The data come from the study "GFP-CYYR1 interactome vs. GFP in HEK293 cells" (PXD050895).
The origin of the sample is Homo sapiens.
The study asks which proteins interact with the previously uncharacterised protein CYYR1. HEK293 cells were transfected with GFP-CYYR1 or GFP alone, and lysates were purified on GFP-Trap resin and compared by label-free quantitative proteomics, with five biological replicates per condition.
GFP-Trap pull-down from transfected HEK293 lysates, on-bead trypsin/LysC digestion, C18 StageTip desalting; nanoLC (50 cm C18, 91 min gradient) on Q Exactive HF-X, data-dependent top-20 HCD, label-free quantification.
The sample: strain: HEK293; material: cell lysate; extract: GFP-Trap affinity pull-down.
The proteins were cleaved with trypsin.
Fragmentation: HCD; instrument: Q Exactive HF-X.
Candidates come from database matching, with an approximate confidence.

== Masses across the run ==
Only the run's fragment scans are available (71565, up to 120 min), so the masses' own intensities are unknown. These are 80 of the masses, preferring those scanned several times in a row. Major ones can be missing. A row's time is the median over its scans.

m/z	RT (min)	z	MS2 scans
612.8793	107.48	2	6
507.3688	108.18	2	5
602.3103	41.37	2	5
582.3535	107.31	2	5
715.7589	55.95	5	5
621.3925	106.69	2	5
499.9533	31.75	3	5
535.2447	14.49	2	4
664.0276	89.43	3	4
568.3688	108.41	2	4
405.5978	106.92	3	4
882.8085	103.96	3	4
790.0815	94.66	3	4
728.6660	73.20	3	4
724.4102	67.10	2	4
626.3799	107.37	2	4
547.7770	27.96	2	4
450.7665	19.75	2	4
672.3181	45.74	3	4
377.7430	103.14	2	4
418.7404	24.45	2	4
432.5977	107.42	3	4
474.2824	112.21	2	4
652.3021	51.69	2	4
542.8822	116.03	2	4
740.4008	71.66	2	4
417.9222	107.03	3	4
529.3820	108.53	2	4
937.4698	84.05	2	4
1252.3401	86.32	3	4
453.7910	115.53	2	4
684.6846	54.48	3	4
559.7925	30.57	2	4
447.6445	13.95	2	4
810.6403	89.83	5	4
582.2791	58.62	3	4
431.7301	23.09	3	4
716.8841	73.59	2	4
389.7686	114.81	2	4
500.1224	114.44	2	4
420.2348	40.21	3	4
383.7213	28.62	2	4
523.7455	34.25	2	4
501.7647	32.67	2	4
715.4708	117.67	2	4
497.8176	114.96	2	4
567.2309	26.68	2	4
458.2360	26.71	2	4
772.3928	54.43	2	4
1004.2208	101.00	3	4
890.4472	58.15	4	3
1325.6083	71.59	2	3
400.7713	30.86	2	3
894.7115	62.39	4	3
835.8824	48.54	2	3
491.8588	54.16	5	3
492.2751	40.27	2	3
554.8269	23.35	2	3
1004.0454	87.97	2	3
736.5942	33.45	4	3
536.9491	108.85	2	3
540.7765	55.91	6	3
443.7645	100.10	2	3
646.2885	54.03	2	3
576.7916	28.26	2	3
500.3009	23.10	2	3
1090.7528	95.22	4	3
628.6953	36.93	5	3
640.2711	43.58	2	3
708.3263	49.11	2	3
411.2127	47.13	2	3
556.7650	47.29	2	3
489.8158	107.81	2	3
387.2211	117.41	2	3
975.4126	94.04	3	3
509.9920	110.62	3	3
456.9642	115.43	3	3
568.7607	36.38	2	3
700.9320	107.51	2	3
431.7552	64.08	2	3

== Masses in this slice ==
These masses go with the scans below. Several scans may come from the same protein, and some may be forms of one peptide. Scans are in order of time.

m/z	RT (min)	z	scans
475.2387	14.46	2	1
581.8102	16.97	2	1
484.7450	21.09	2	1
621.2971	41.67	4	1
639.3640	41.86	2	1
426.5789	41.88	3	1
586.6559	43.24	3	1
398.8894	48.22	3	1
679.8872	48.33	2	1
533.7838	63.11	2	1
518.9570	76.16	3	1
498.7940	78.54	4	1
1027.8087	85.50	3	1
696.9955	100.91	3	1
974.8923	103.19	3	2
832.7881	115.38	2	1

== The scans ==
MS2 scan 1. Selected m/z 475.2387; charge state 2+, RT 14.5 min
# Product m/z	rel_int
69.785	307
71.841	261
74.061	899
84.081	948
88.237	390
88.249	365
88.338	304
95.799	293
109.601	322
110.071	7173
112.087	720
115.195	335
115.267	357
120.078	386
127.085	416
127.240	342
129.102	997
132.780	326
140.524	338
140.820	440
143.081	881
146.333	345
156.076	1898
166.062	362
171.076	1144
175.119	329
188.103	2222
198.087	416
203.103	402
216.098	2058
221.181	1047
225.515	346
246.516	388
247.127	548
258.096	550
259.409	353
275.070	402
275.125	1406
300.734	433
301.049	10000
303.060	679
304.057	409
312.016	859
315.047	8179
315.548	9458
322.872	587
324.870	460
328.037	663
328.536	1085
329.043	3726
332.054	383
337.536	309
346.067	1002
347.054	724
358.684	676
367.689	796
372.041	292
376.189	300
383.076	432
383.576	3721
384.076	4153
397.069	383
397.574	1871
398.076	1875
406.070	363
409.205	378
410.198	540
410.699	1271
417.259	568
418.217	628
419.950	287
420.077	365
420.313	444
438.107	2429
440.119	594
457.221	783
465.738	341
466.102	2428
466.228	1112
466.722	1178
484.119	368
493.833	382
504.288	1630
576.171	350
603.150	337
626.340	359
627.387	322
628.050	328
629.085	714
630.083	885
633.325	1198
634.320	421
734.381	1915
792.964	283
Possible sequences:
1) NTTESGGRK	highly likely
From: Cysteine-rich PDZ-binding protein (CRIPT, Q9P021)
Assignments:
a2	188.10
b2	216.10
y7	734.38
y5	504.29
y6	633.33
p-NH3^2	466.72
p-H2O^2	466.23
y1-H2O	129.10
Imm-K-NH3	84.08
Imm-T	74.06
y7^2	367.69
Imm-R-NH3	112.09
y7-H2O^2	358.68
y8^2	418.22
y4	417.26
b2-H2O	198.09
y8-H2O^2	409.21

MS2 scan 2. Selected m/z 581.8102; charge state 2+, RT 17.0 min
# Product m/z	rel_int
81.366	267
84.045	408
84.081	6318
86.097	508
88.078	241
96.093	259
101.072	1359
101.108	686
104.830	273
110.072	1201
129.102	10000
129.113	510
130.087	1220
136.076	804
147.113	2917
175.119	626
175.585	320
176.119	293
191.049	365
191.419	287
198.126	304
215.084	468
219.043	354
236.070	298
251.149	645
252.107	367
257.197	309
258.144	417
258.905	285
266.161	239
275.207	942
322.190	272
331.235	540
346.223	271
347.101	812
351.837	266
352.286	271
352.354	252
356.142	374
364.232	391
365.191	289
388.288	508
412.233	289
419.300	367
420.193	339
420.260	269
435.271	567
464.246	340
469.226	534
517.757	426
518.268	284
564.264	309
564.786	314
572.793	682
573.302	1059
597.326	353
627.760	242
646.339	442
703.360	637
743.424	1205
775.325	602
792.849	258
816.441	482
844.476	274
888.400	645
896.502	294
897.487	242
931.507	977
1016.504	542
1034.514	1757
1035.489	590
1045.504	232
Possible sequences:
1) KCSTPEEIKK	almost certain
From: Destrin (DSTN, P60981)
Assignments:
y1-H2O	129.10
Imm-K-NH3	84.08
y1	147.11
y9	1034.51
y1-NH3	130.09
y6	743.42
p-NH3^2	573.30
y8	931.51
y2	275.21
a1	101.11
b8	888.40
b7	775.33
b9	1016.50
int(PEEI)	469.23
Imm-L/I	86.10
y3	388.29
b2-NH3	215.08
y9^2	517.76
Imm-E-H2O	84.05
int(PEE)	356.14
int(PEEIK)	597.33
b4	420.19
y2-H2O	257.20
y7	844.48

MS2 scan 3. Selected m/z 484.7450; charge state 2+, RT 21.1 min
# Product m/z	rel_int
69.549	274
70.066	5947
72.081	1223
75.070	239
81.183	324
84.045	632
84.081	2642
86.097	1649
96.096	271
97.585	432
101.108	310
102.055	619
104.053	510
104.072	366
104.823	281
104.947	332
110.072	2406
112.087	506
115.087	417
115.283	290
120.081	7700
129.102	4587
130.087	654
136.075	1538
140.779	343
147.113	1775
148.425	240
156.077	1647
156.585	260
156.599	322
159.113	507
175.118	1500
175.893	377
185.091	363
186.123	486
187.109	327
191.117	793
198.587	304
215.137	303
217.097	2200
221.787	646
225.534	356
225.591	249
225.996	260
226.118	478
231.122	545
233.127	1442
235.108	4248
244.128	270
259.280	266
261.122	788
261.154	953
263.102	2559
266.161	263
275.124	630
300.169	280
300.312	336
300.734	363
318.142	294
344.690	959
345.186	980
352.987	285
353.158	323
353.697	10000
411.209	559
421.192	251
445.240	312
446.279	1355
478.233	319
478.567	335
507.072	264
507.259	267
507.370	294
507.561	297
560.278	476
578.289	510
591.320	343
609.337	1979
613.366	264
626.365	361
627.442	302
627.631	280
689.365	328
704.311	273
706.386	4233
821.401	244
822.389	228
Possible sequences:
1) FDPYGKNK	almost certain
From: Cysteine-rich PDZ-binding protein (CRIPT, Q9P021)
Assignments:
y6^2	353.70
Imm-F	120.08
Imm-P	70.07
y1-H2O	129.10
a2	235.11
y6	706.39
Imm-K-NH3	84.08
b2	263.10
y5	609.34
y1	147.11
Imm-Y	136.08
int(PY-CO)	233.13
y4	446.28
y6-NH3^2	345.19
y2	261.15
int(PY)	261.12
y1-NH3	130.09
y7^2	411.21
int(GK)	186.12
int(PYGKN)	560.28
y6-NH3	689.37
Imm-K	101.11
int(PYG)	318.14
y2-NH3	244.13
y7	821.40
b7	822.39

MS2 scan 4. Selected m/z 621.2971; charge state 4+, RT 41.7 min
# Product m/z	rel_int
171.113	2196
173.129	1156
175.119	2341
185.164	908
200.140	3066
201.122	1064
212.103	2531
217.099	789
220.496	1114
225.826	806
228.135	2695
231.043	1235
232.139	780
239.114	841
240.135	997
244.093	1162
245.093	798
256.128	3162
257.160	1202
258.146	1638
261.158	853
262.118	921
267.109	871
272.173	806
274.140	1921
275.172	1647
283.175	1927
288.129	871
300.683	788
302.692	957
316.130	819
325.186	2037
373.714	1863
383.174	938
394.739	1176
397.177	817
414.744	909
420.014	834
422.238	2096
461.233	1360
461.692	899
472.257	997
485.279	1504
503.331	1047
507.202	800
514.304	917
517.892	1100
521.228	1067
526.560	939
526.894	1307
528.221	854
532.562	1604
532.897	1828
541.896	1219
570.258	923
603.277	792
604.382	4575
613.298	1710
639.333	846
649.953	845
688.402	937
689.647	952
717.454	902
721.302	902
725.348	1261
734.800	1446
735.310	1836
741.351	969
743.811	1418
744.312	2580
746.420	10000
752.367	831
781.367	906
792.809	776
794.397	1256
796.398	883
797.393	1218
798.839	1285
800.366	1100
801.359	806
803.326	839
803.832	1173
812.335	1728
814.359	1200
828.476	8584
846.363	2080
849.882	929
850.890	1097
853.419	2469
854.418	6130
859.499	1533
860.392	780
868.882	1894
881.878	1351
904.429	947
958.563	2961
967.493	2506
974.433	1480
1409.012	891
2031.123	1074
Possible sequences:
1) FNHEQHEYYHTHIPNIFQK	almost certain
From: Formin-binding protein 1 (FNBP1, Q96RU3)
Assignments:
y6	746.42
y3	422.24
y5^2	325.19
b13^2	868.88
y6^2	373.71
b11-NH3^2	735.31
b12^2	812.34
y2	275.17
y2-NH3	258.15
y7	859.50
b15^2	974.43
b11-H2O^2	734.80
b11^2	743.81
b12^3	541.90
y2-H2O	257.16
b12-NH3^2	803.83
int(PNIF)	472.26
b2	262.12
b7^2	461.69
b4	528.22
b15^3	649.95
b12-H2O^2	803.33
b6^2	397.18
b2-NH3	245.09

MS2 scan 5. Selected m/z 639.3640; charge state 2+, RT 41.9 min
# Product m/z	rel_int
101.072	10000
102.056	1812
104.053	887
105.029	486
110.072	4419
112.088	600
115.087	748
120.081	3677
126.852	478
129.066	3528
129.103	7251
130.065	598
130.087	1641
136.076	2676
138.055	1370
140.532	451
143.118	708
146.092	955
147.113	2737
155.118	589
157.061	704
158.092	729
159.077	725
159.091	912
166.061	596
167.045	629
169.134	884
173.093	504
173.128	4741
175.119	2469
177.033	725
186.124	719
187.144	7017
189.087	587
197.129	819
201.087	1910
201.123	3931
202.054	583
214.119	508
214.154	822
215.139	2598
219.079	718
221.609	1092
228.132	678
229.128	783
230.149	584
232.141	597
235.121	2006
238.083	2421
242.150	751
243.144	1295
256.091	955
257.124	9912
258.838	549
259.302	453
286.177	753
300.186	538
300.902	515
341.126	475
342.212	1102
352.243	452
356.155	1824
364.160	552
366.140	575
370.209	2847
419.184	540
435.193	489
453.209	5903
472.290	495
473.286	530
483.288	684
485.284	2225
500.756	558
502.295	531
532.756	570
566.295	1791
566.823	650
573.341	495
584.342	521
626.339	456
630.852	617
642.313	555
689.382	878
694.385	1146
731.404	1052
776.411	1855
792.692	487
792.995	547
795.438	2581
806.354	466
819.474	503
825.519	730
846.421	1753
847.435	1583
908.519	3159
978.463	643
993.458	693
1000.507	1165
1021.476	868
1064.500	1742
Possible sequences:
1) GAQILTKLPHEA	almost certain
From: Methionine aminopeptidase 1D, mitochondrial (METAP1D, Q6UB28)
Assignments:
a2	101.07
b3	257.12
y4	453.21
Imm-H	110.07
b2	129.07
y8	908.52
b4	370.21
y7	795.44
y2-H2O	201.09
y3	356.16
Imm-E	102.06
y5	566.30
y6	694.39
a4	342.21
a3	229.13
b8	825.52
b5	483.29
y10-NH3^2	566.82
p-NH3^2	630.85
int(PHE)	364.16
y9-H2O^2	502.30
b6	584.34
y4-H2O	435.19

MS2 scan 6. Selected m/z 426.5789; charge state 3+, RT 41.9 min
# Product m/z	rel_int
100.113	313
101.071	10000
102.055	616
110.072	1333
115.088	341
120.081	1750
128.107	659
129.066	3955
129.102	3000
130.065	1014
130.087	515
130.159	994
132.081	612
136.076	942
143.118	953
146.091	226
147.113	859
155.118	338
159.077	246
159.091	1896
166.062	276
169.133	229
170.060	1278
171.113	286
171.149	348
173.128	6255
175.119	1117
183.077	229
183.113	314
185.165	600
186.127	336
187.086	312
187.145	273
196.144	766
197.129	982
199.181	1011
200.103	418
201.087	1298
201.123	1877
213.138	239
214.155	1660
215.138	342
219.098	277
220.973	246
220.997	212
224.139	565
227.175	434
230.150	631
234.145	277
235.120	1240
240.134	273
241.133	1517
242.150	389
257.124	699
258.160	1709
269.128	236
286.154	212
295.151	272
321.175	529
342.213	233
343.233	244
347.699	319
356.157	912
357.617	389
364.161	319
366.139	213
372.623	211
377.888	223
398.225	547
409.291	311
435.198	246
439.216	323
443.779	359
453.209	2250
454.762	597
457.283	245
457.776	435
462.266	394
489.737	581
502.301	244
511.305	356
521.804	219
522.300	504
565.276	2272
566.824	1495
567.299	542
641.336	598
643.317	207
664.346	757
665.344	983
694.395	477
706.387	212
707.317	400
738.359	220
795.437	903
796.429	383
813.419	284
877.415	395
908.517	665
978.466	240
The same neutral mass as scan 5, at another charge and at about the same time. Recurring here: that scan's b2, b3, y3, y4, y6, y7 and y8.
Possible sequences:
1) GAQILTKLPHEA	almost certain
From: Methionine aminopeptidase 1D, mitochondrial (METAP1D, Q6UB28)
Assignments:
a2	101.07
b2	129.07
y4	453.21
y10-NH3^2	566.82
Imm-H	110.07
y2-H2O	201.09
y3	356.16
y7	795.44
b3	257.12
y8	908.52
Imm-E	102.06
y8^2	454.76
y7^2	398.23
y6	694.40
y9^2	511.31
y6^2	347.70
int(PHE)	364.16
y2	219.10
y4-H2O	435.20
int(LTK)	343.23
y9-H2O^2	502.30
b10-NH3^2	521.80

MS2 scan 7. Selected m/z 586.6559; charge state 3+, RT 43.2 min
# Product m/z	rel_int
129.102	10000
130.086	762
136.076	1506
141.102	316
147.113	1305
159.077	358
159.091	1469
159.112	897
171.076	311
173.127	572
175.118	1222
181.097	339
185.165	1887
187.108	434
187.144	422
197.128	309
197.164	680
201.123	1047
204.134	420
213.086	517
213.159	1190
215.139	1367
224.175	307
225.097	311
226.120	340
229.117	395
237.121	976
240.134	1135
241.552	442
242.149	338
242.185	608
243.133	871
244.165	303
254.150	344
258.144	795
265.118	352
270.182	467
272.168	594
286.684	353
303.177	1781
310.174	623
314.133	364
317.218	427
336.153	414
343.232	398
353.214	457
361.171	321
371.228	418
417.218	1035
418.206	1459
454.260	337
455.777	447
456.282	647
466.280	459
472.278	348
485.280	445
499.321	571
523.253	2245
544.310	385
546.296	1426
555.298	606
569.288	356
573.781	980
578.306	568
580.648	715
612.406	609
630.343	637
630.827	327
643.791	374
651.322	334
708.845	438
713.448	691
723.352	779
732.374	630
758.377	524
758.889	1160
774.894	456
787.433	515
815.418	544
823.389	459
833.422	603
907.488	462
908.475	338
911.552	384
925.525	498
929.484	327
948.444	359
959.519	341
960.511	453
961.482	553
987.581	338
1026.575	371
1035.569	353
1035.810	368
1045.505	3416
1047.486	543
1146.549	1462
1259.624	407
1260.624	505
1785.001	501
Possible sequences:
1) KLGTVITPDTWKDGAR	almost certain
From: Cysteine-rich PDZ-binding protein (CRIPT, Q9P021)
Assignments:
y9	1045.51
y9^2	523.25
y3	303.18
Imm-W	159.09
y10	1146.55
y4	418.21
y5	546.30
y1	175.12
y14^2	758.89
int(GTV-H2O)	240.13
y7^2	417.22
y10^2	573.78
int(GTV)	258.14
p-H2O^3	580.65
b7	713.45
y6	732.37
b6	612.41
b2	242.19
y7	833.42
b5	499.32
y15^2	815.42
y11+i	1260.62
b9	925.53
int(LGTV)	371.23
y11	1259.62
b10	1026.58
int(TPD)	314.13
y8	948.44
b9-H2O^2	454.26
b3-H2O^2	141.10
b2-H2O	224.18

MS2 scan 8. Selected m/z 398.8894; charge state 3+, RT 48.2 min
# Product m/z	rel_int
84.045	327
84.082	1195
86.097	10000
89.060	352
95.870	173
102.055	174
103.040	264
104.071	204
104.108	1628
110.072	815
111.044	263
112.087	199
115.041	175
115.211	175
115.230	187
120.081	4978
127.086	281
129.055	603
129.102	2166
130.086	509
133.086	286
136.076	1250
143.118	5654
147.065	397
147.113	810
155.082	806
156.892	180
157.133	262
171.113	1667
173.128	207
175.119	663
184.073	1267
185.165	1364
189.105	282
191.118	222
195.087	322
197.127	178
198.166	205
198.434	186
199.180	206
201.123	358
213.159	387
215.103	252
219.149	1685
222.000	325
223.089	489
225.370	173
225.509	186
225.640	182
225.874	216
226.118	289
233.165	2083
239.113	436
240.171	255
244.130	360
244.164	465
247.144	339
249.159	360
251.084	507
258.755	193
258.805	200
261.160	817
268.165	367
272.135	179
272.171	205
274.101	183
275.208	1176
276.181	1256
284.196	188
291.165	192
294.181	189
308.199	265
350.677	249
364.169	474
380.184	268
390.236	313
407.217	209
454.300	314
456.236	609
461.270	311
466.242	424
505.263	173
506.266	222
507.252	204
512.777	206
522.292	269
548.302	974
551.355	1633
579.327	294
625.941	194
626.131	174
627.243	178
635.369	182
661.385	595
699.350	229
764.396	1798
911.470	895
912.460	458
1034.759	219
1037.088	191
Possible sequences:
1) AVIFCLSADKK	almost certain
From: Destrin (DSTN, P60981)
Assignments:
Imm-L/I	86.10
a2	143.12
Imm-F	120.08
y1-H2O	129.10
int(IF-CO)	233.17
y7	764.40
b2	171.11
int(VI-CO)	185.17
Imm-K-NH3	84.08
y2	275.21
y5	548.30
y8	911.47
int(IF)	261.16
y1	147.11
y8^2	456.24
y6	661.39
y1-NH3	130.09
int(FC)	251.08
int(FC-CO)	223.09
int(IFC)	364.17
int(VI)	213.16
int(DK)	244.13
int(LS)	201.12
y3	390.24
y4	461.27
int(LS-CO)	173.13
y9^2	512.78
b3	284.20
int(SAD)	274.10

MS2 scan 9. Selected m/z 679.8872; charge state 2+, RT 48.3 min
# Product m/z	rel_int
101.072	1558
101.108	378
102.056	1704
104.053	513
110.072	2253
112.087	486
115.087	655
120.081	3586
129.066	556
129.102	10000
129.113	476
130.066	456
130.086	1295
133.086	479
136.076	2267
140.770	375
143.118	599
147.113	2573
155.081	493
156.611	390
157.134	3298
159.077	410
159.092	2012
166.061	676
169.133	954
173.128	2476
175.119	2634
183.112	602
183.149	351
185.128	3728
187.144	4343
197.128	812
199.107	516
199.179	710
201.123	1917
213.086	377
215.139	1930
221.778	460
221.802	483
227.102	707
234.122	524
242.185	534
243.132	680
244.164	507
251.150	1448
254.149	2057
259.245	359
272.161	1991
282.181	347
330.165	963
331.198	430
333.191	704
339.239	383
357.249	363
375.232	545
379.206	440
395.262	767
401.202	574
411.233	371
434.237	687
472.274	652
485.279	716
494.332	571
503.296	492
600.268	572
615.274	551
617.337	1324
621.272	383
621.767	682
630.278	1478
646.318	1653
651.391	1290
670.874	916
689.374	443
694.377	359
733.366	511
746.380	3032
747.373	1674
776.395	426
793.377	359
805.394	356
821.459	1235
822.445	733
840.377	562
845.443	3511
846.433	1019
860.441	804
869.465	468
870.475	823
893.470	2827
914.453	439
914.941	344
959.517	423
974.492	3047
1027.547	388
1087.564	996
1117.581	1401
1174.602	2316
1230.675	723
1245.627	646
Against scan 7, this peptide measures about 399.19 Da lighter. The peaks in common include that scan's b2. Shifted by that mass: scan 7's y5 to 147.11 (y1 here), y6 to 333.19 (y2 here), y7 to 434.24 (y3 here), y9 to 646.32 (y5 here), y10 to 747.37 (y6 here).
Possible sequences:
1) KLGTVITPDTWK	highly likely
From: Cysteine-rich PDZ-binding protein (CRIPT, Q9P021)
Assignments:
y1-H2O	129.10
y1	147.11
Imm-W	159.09
y6	747.37
y5	646.32
y10	1117.58
y1-NH3	130.09
p-H2O^2	670.87
y7	860.44
y11	1230.68
y2	333.19
y3	434.24
b2	242.19
y8	959.52
a1	101.11
b3-NH3	282.18

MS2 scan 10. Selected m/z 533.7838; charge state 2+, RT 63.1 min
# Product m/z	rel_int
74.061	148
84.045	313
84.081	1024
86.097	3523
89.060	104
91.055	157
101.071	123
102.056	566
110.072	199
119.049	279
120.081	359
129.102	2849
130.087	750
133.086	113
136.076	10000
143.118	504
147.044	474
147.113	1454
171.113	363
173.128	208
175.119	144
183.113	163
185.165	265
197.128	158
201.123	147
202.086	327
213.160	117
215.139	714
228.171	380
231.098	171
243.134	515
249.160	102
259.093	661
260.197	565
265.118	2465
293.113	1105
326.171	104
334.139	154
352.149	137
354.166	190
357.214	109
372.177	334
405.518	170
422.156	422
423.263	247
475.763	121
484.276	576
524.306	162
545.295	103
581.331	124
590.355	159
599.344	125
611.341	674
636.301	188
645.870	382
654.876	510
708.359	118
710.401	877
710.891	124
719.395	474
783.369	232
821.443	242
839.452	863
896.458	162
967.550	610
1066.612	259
Compared with scan 8, the neutral mass is about 128.09 Da lighter. Shared peaks include scan 8's b2 and y1. Moved by the same mass: scan 8's y7 to 636.30 (y6 here), y8 to 783.37 (y7 here).
Possible sequences:
1) AVIFCLSADK	highly likely
From: Destrin (DSTN, P60981)
Assignments:
Imm-L/I	86.10
y1-H2O	129.10
y1	147.11
Imm-K-NH3	84.08
y1-NH3	130.09
a2	143.12
b2	171.11
Imm-F	120.08
y7	783.37
y6	636.30
y8	896.46
Probably co-isolated: YEEIVKEVSTYIK, 3+, precursor 534.29. Ions: y2 260.20, b2 293.11, b3 422.16, y3 423.26, y4 524.31, y5 611.34, y7 839.45, y8 967.55, y9 1066.61

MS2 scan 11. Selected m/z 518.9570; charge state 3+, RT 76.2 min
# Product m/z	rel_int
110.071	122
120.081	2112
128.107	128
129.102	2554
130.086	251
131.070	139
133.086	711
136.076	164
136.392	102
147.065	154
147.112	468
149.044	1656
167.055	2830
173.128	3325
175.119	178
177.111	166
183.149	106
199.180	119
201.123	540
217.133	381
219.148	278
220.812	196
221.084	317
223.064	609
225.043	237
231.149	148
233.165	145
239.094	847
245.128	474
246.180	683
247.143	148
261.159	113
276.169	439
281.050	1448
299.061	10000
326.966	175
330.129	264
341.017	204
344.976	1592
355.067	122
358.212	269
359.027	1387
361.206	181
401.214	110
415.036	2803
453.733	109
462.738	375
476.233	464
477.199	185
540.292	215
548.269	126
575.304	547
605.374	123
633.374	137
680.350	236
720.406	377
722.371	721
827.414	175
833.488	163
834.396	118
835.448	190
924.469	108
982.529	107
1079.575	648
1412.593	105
Possible sequences:
1) SIFKPFIFVDDVK	almost certain
From: Secernin-1 (SCRN1, Q12765)
Assignments:
a2	173.13
y1-H2O	129.10
Imm-F	120.08
y6	722.37
y2	246.18
y9	1079.58
y5	575.30
b2	201.12
y1	147.11
y4	476.23
b6	720.41
int(VDD)	330.13
y1-NH3	130.09
y9^2	540.29
y7	835.45
int(FVDD)	477.20
y3	361.21
b7	833.49
y8	982.53
Probably co-isolated: IPFTFWAR, 2+, precursor 519.28. Ions: y1 175.12, b3 358.21, y5 680.35, y6 827.41, y7 924.47

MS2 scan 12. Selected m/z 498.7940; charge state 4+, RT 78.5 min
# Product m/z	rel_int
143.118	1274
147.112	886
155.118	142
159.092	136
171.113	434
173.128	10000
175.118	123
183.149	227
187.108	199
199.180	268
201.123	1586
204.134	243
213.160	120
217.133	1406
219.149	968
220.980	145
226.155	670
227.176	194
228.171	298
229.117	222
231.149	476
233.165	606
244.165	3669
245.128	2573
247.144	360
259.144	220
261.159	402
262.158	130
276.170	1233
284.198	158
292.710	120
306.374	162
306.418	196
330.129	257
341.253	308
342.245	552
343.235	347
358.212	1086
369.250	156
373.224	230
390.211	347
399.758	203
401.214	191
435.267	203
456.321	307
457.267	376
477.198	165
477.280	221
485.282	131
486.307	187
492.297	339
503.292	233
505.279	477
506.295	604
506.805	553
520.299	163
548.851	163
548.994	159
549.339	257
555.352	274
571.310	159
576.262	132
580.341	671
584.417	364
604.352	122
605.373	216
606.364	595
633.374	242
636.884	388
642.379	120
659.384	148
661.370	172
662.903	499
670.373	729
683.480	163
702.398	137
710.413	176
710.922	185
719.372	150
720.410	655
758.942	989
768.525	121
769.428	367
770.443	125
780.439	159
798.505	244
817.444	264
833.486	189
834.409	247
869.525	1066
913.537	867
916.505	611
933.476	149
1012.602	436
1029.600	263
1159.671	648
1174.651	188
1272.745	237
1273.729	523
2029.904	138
Relative to scan 11, the neutral mass is about 437.30 Da heavier. Recurring here: scan 11's b2, b6, b7 and y1. Shifted by that mass: that scan's y2 to 683.48 (y6 here), y3 to 798.51 (y7 here), y4 to 913.54 (y8 here), y5 to 1012.60 (y9 here), y6 to 1159.67 (y10 here).
Possible sequences:
1) SIFKPFIFVDDVKLVPK	almost certain
From: Secernin-1 (SCRN1, Q12765)
Assignments:
a2	173.13
y2	244.17
int(PF)	245.13
b2	201.12
int(PF-CO)	217.13
int(FK)	276.17
int(PFI)	358.21
y13^2	758.94
int(FV-CO)	219.15
y1	147.11
y8	913.54
y10^2	580.34
y2-H2O	226.16
b6	720.41
y10	1159.67
int(IF-CO)	233.17
y13^3	506.30
y9^2	506.81
y6^2	342.25
int(PFIF)	505.28
y9	1012.60
int(IF)	261.16
y11^2	636.88
y8^2	457.27
y5	584.42
int(FV)	247.14
y3	343.24
int(VKL)	341.25
y4	456.32
int(VK)	228.17
int(VDD)	330.13
y7	798.51
y11	1272.75
int(FKP)	373.22
y7^2	399.76
b7	833.49
int(IFKP)	486.31
y12^2	710.41
int(FVDD)	477.20
y6	683.48
y14^3	548.99
y5-NH3^2	284.20
int(PFIFVD)	719.37
b6-H2O	702.40
int(PFIFV)	604.35
y5^2	292.71
int(LV)	213.16

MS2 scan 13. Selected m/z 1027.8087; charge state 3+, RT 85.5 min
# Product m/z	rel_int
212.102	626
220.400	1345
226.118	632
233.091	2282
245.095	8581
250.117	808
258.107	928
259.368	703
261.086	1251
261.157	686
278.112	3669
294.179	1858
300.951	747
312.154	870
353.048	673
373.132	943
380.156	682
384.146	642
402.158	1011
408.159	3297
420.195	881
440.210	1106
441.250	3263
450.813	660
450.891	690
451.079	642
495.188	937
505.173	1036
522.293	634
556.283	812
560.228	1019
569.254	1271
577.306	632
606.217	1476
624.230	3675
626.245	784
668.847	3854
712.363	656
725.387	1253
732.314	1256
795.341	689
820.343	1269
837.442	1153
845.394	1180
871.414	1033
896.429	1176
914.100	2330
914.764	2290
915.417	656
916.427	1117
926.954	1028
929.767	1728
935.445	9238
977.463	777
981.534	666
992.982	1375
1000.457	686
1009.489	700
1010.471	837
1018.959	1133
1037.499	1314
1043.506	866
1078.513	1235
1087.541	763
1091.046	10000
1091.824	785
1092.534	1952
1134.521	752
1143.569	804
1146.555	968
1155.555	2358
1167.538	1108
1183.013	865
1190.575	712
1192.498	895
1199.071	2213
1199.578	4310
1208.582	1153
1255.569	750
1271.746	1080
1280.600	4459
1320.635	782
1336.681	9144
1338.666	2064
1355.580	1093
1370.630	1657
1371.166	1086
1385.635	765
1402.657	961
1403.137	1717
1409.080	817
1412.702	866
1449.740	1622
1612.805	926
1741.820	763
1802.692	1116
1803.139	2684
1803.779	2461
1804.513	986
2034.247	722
Possible sequences:
1) YNPM[Oxidation]YSEPVDQEYLPEELRGVDFFK	almost certain
From: ATPase WRNIP1 (WRNIP1, Q96S55)
Assignments:
y18^2	1091.05
y11	1336.68
y21^2	1280.60
y20^2+i	1199.58
y11^2	668.85
int(PM[Oxidation]YSE)	624.23
b2	278.11
int(PM[Oxidation]Y)	408.16
y3	441.25
y19^2	1155.56
y20^2	1199.07
y2	294.18
y12	1449.74
y16^2	992.98
int(PVDQE)	569.25
int(PVDQEY)	732.31
y12^2	725.39
b2-NH3	261.09
int(PVDQ)	440.21
b4-NH3	505.17
y15-NH3^2	926.95
y19-H2O^2	1146.56
y23^2	1402.66
int(DQE)	373.13
int(PM[Oxidation]YS)	495.19
y13	1612.81
int(PVD)	312.15
y4	556.28
a2	250.12
b23-H2O^2	1385.64
y20-NH3^2	1190.58
y8	981.53
y6	712.36

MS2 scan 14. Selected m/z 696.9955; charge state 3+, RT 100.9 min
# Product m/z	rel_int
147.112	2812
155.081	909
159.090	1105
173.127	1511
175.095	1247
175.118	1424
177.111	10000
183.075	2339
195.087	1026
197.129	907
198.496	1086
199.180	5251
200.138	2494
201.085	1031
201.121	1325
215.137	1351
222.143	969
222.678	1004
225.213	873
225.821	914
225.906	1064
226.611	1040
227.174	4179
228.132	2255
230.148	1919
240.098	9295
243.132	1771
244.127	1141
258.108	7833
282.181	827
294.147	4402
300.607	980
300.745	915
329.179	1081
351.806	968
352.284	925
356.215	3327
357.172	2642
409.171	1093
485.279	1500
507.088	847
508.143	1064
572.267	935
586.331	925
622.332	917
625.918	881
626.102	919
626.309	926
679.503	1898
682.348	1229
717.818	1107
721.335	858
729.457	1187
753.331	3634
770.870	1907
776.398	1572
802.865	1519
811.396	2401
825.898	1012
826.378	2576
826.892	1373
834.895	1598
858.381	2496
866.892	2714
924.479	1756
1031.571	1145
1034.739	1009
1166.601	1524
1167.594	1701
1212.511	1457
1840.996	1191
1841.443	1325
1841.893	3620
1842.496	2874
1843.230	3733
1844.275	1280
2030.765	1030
Possible sequences:
1) [Acetyl]-ASGVQVADEVCRIFYDM[Oxidation]K	almost certain
From: Destrin (DSTN, P60981)
Assignments:
b3-H2O	240.10
b3	258.11
y2	294.15
y12^2	753.33
y1	147.11
y14^2	866.89
b4	357.17
y14-NH3^2	858.38
b2-H2O	183.08
y2-CH4SO	230.15
y13-CH4SO^2	770.87
y14-CH4SO^2	834.90
y13^2	802.87
int(SGV)	244.13
y11^2	717.82
y3	409.17
a4	329.18
b2	201.09
y12-CH4SO^2	721.34
Probably co-isolated: LLELIEGFMLSK, 2+, precursor 696.90. Ions: b2 227.17, b3 356.22, y6 682.35, y7 811.40, y8 924.48, y10 1166.60

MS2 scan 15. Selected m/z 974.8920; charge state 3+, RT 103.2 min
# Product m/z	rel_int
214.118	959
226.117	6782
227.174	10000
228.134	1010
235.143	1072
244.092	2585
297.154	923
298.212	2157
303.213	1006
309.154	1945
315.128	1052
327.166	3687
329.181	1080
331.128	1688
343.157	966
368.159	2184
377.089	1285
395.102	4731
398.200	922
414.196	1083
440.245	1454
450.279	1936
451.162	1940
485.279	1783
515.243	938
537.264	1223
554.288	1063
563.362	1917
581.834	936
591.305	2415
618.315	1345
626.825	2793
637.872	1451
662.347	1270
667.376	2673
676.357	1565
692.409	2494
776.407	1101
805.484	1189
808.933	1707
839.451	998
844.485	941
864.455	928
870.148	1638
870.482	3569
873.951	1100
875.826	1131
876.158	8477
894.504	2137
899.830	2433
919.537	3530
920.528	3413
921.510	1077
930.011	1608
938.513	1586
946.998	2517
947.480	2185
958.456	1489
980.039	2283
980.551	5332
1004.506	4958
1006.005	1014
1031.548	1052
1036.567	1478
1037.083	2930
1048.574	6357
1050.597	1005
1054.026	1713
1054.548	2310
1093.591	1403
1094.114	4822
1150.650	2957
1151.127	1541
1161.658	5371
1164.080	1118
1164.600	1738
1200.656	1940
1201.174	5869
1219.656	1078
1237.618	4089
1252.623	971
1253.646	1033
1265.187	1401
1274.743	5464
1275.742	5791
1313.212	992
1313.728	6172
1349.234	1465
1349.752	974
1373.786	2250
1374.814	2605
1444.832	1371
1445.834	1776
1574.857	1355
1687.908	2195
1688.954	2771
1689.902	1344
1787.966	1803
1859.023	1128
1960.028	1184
Possible sequences:
1) LIAPQTLNLTAVNEAVLIENLEIFRK	almost certain
From: Mismatch repair endonuclease PMS2 (PMS2, P54278)
Assignments:
b2	227.17
y8	1048.57
y10+i	1275.74
y10	1274.74
y9	1161.66
int(PQT)	327.17
y7	919.54
y16-H2O^2	920.53
int(PQTLNL)	667.38
y5	692.41
y17^2	980.04
y11	1373.79
y14	1687.91
b3	298.21
int(PQT-H2O)	309.15
y21^2	1200.66
y3	450.28
y4	563.36
y12+i	1445.83
y18^2	1036.57
int(PQTL)	440.25
y10^2	637.87
y19^2	1093.59
y12	1444.83
y6	805.48
int(AVNE)	414.20
int(TLN)	329.18
int(PQTLN)	554.29
y8-NH3	1031.55
int(NEA)	315.13
y2	303.21
y23^2	1313.21
b13	1349.75
int(VNE)	343.16
y14^2	844.49
int(APQ)	297.15
int(APQT)	398.20

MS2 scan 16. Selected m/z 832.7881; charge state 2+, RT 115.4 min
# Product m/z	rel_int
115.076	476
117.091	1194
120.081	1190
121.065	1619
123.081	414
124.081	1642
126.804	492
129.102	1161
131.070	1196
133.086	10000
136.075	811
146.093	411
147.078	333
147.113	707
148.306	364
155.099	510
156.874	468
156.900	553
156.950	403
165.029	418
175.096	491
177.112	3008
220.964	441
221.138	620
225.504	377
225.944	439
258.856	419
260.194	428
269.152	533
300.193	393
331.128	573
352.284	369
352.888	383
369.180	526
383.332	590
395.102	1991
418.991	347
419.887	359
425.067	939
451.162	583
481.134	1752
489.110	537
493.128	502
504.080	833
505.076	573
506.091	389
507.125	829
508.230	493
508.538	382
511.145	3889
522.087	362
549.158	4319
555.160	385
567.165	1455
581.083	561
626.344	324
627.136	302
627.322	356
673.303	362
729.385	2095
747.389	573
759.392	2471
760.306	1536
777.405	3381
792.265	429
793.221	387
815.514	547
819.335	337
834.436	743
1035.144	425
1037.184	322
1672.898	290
Possible sequences: unknown

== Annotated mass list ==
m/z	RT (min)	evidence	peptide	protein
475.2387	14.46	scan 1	NTTESGGRK	CRIPT
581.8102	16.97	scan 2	KCSTPEEIKK	DSTN
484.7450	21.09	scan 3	FDPYGKNK	CRIPT
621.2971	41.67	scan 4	FNHEQHEYYHTHIPNIFQK	FNBP1
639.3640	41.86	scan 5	GAQILTKLPHEA	METAP1D
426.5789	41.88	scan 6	GAQILTKLPHEA	METAP1D
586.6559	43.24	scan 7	KLGTVITPDTWKDGAR	CRIPT
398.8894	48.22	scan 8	AVIFCLSADKK	DSTN
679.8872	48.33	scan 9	KLGTVITPDTWK	CRIPT
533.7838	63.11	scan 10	AVIFCLSADK	DSTN
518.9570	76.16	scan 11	SIFKPFIFVDDVK	SCRN1
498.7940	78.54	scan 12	SIFKPFIFVDDVKLVPK	SCRN1
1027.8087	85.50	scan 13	YNPM[Oxidation]YSEPVDQEYLPEELRGVDFFK	WRNIP1
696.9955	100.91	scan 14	[Acetyl]-ASGVQVADEVCRIFYDM[Oxidation]K	DSTN
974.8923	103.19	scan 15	LIAPQTLNLTAVNEAVLIENLEIFRK	PMS2
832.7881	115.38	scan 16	unknown	-

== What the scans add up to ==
- Scans 1, 3, 7 and 9: 4 peptides of Cysteine-rich PDZ-binding protein (CRIPT, Q9P021). These scans cover residues 9-33 and 47-54 of its 101 residues.
- Scans 2, 8, 10 and 14: 4 peptides of Destrin (DSTN, P60981). These scans cover residues 2-19, 22-31 and 35-45 of its 165 residues.
- Scans 11 and 12: 2 peptides of Secernin-1 (SCRN1, Q12765). These scans cover residues 303-319 of its 414 residues.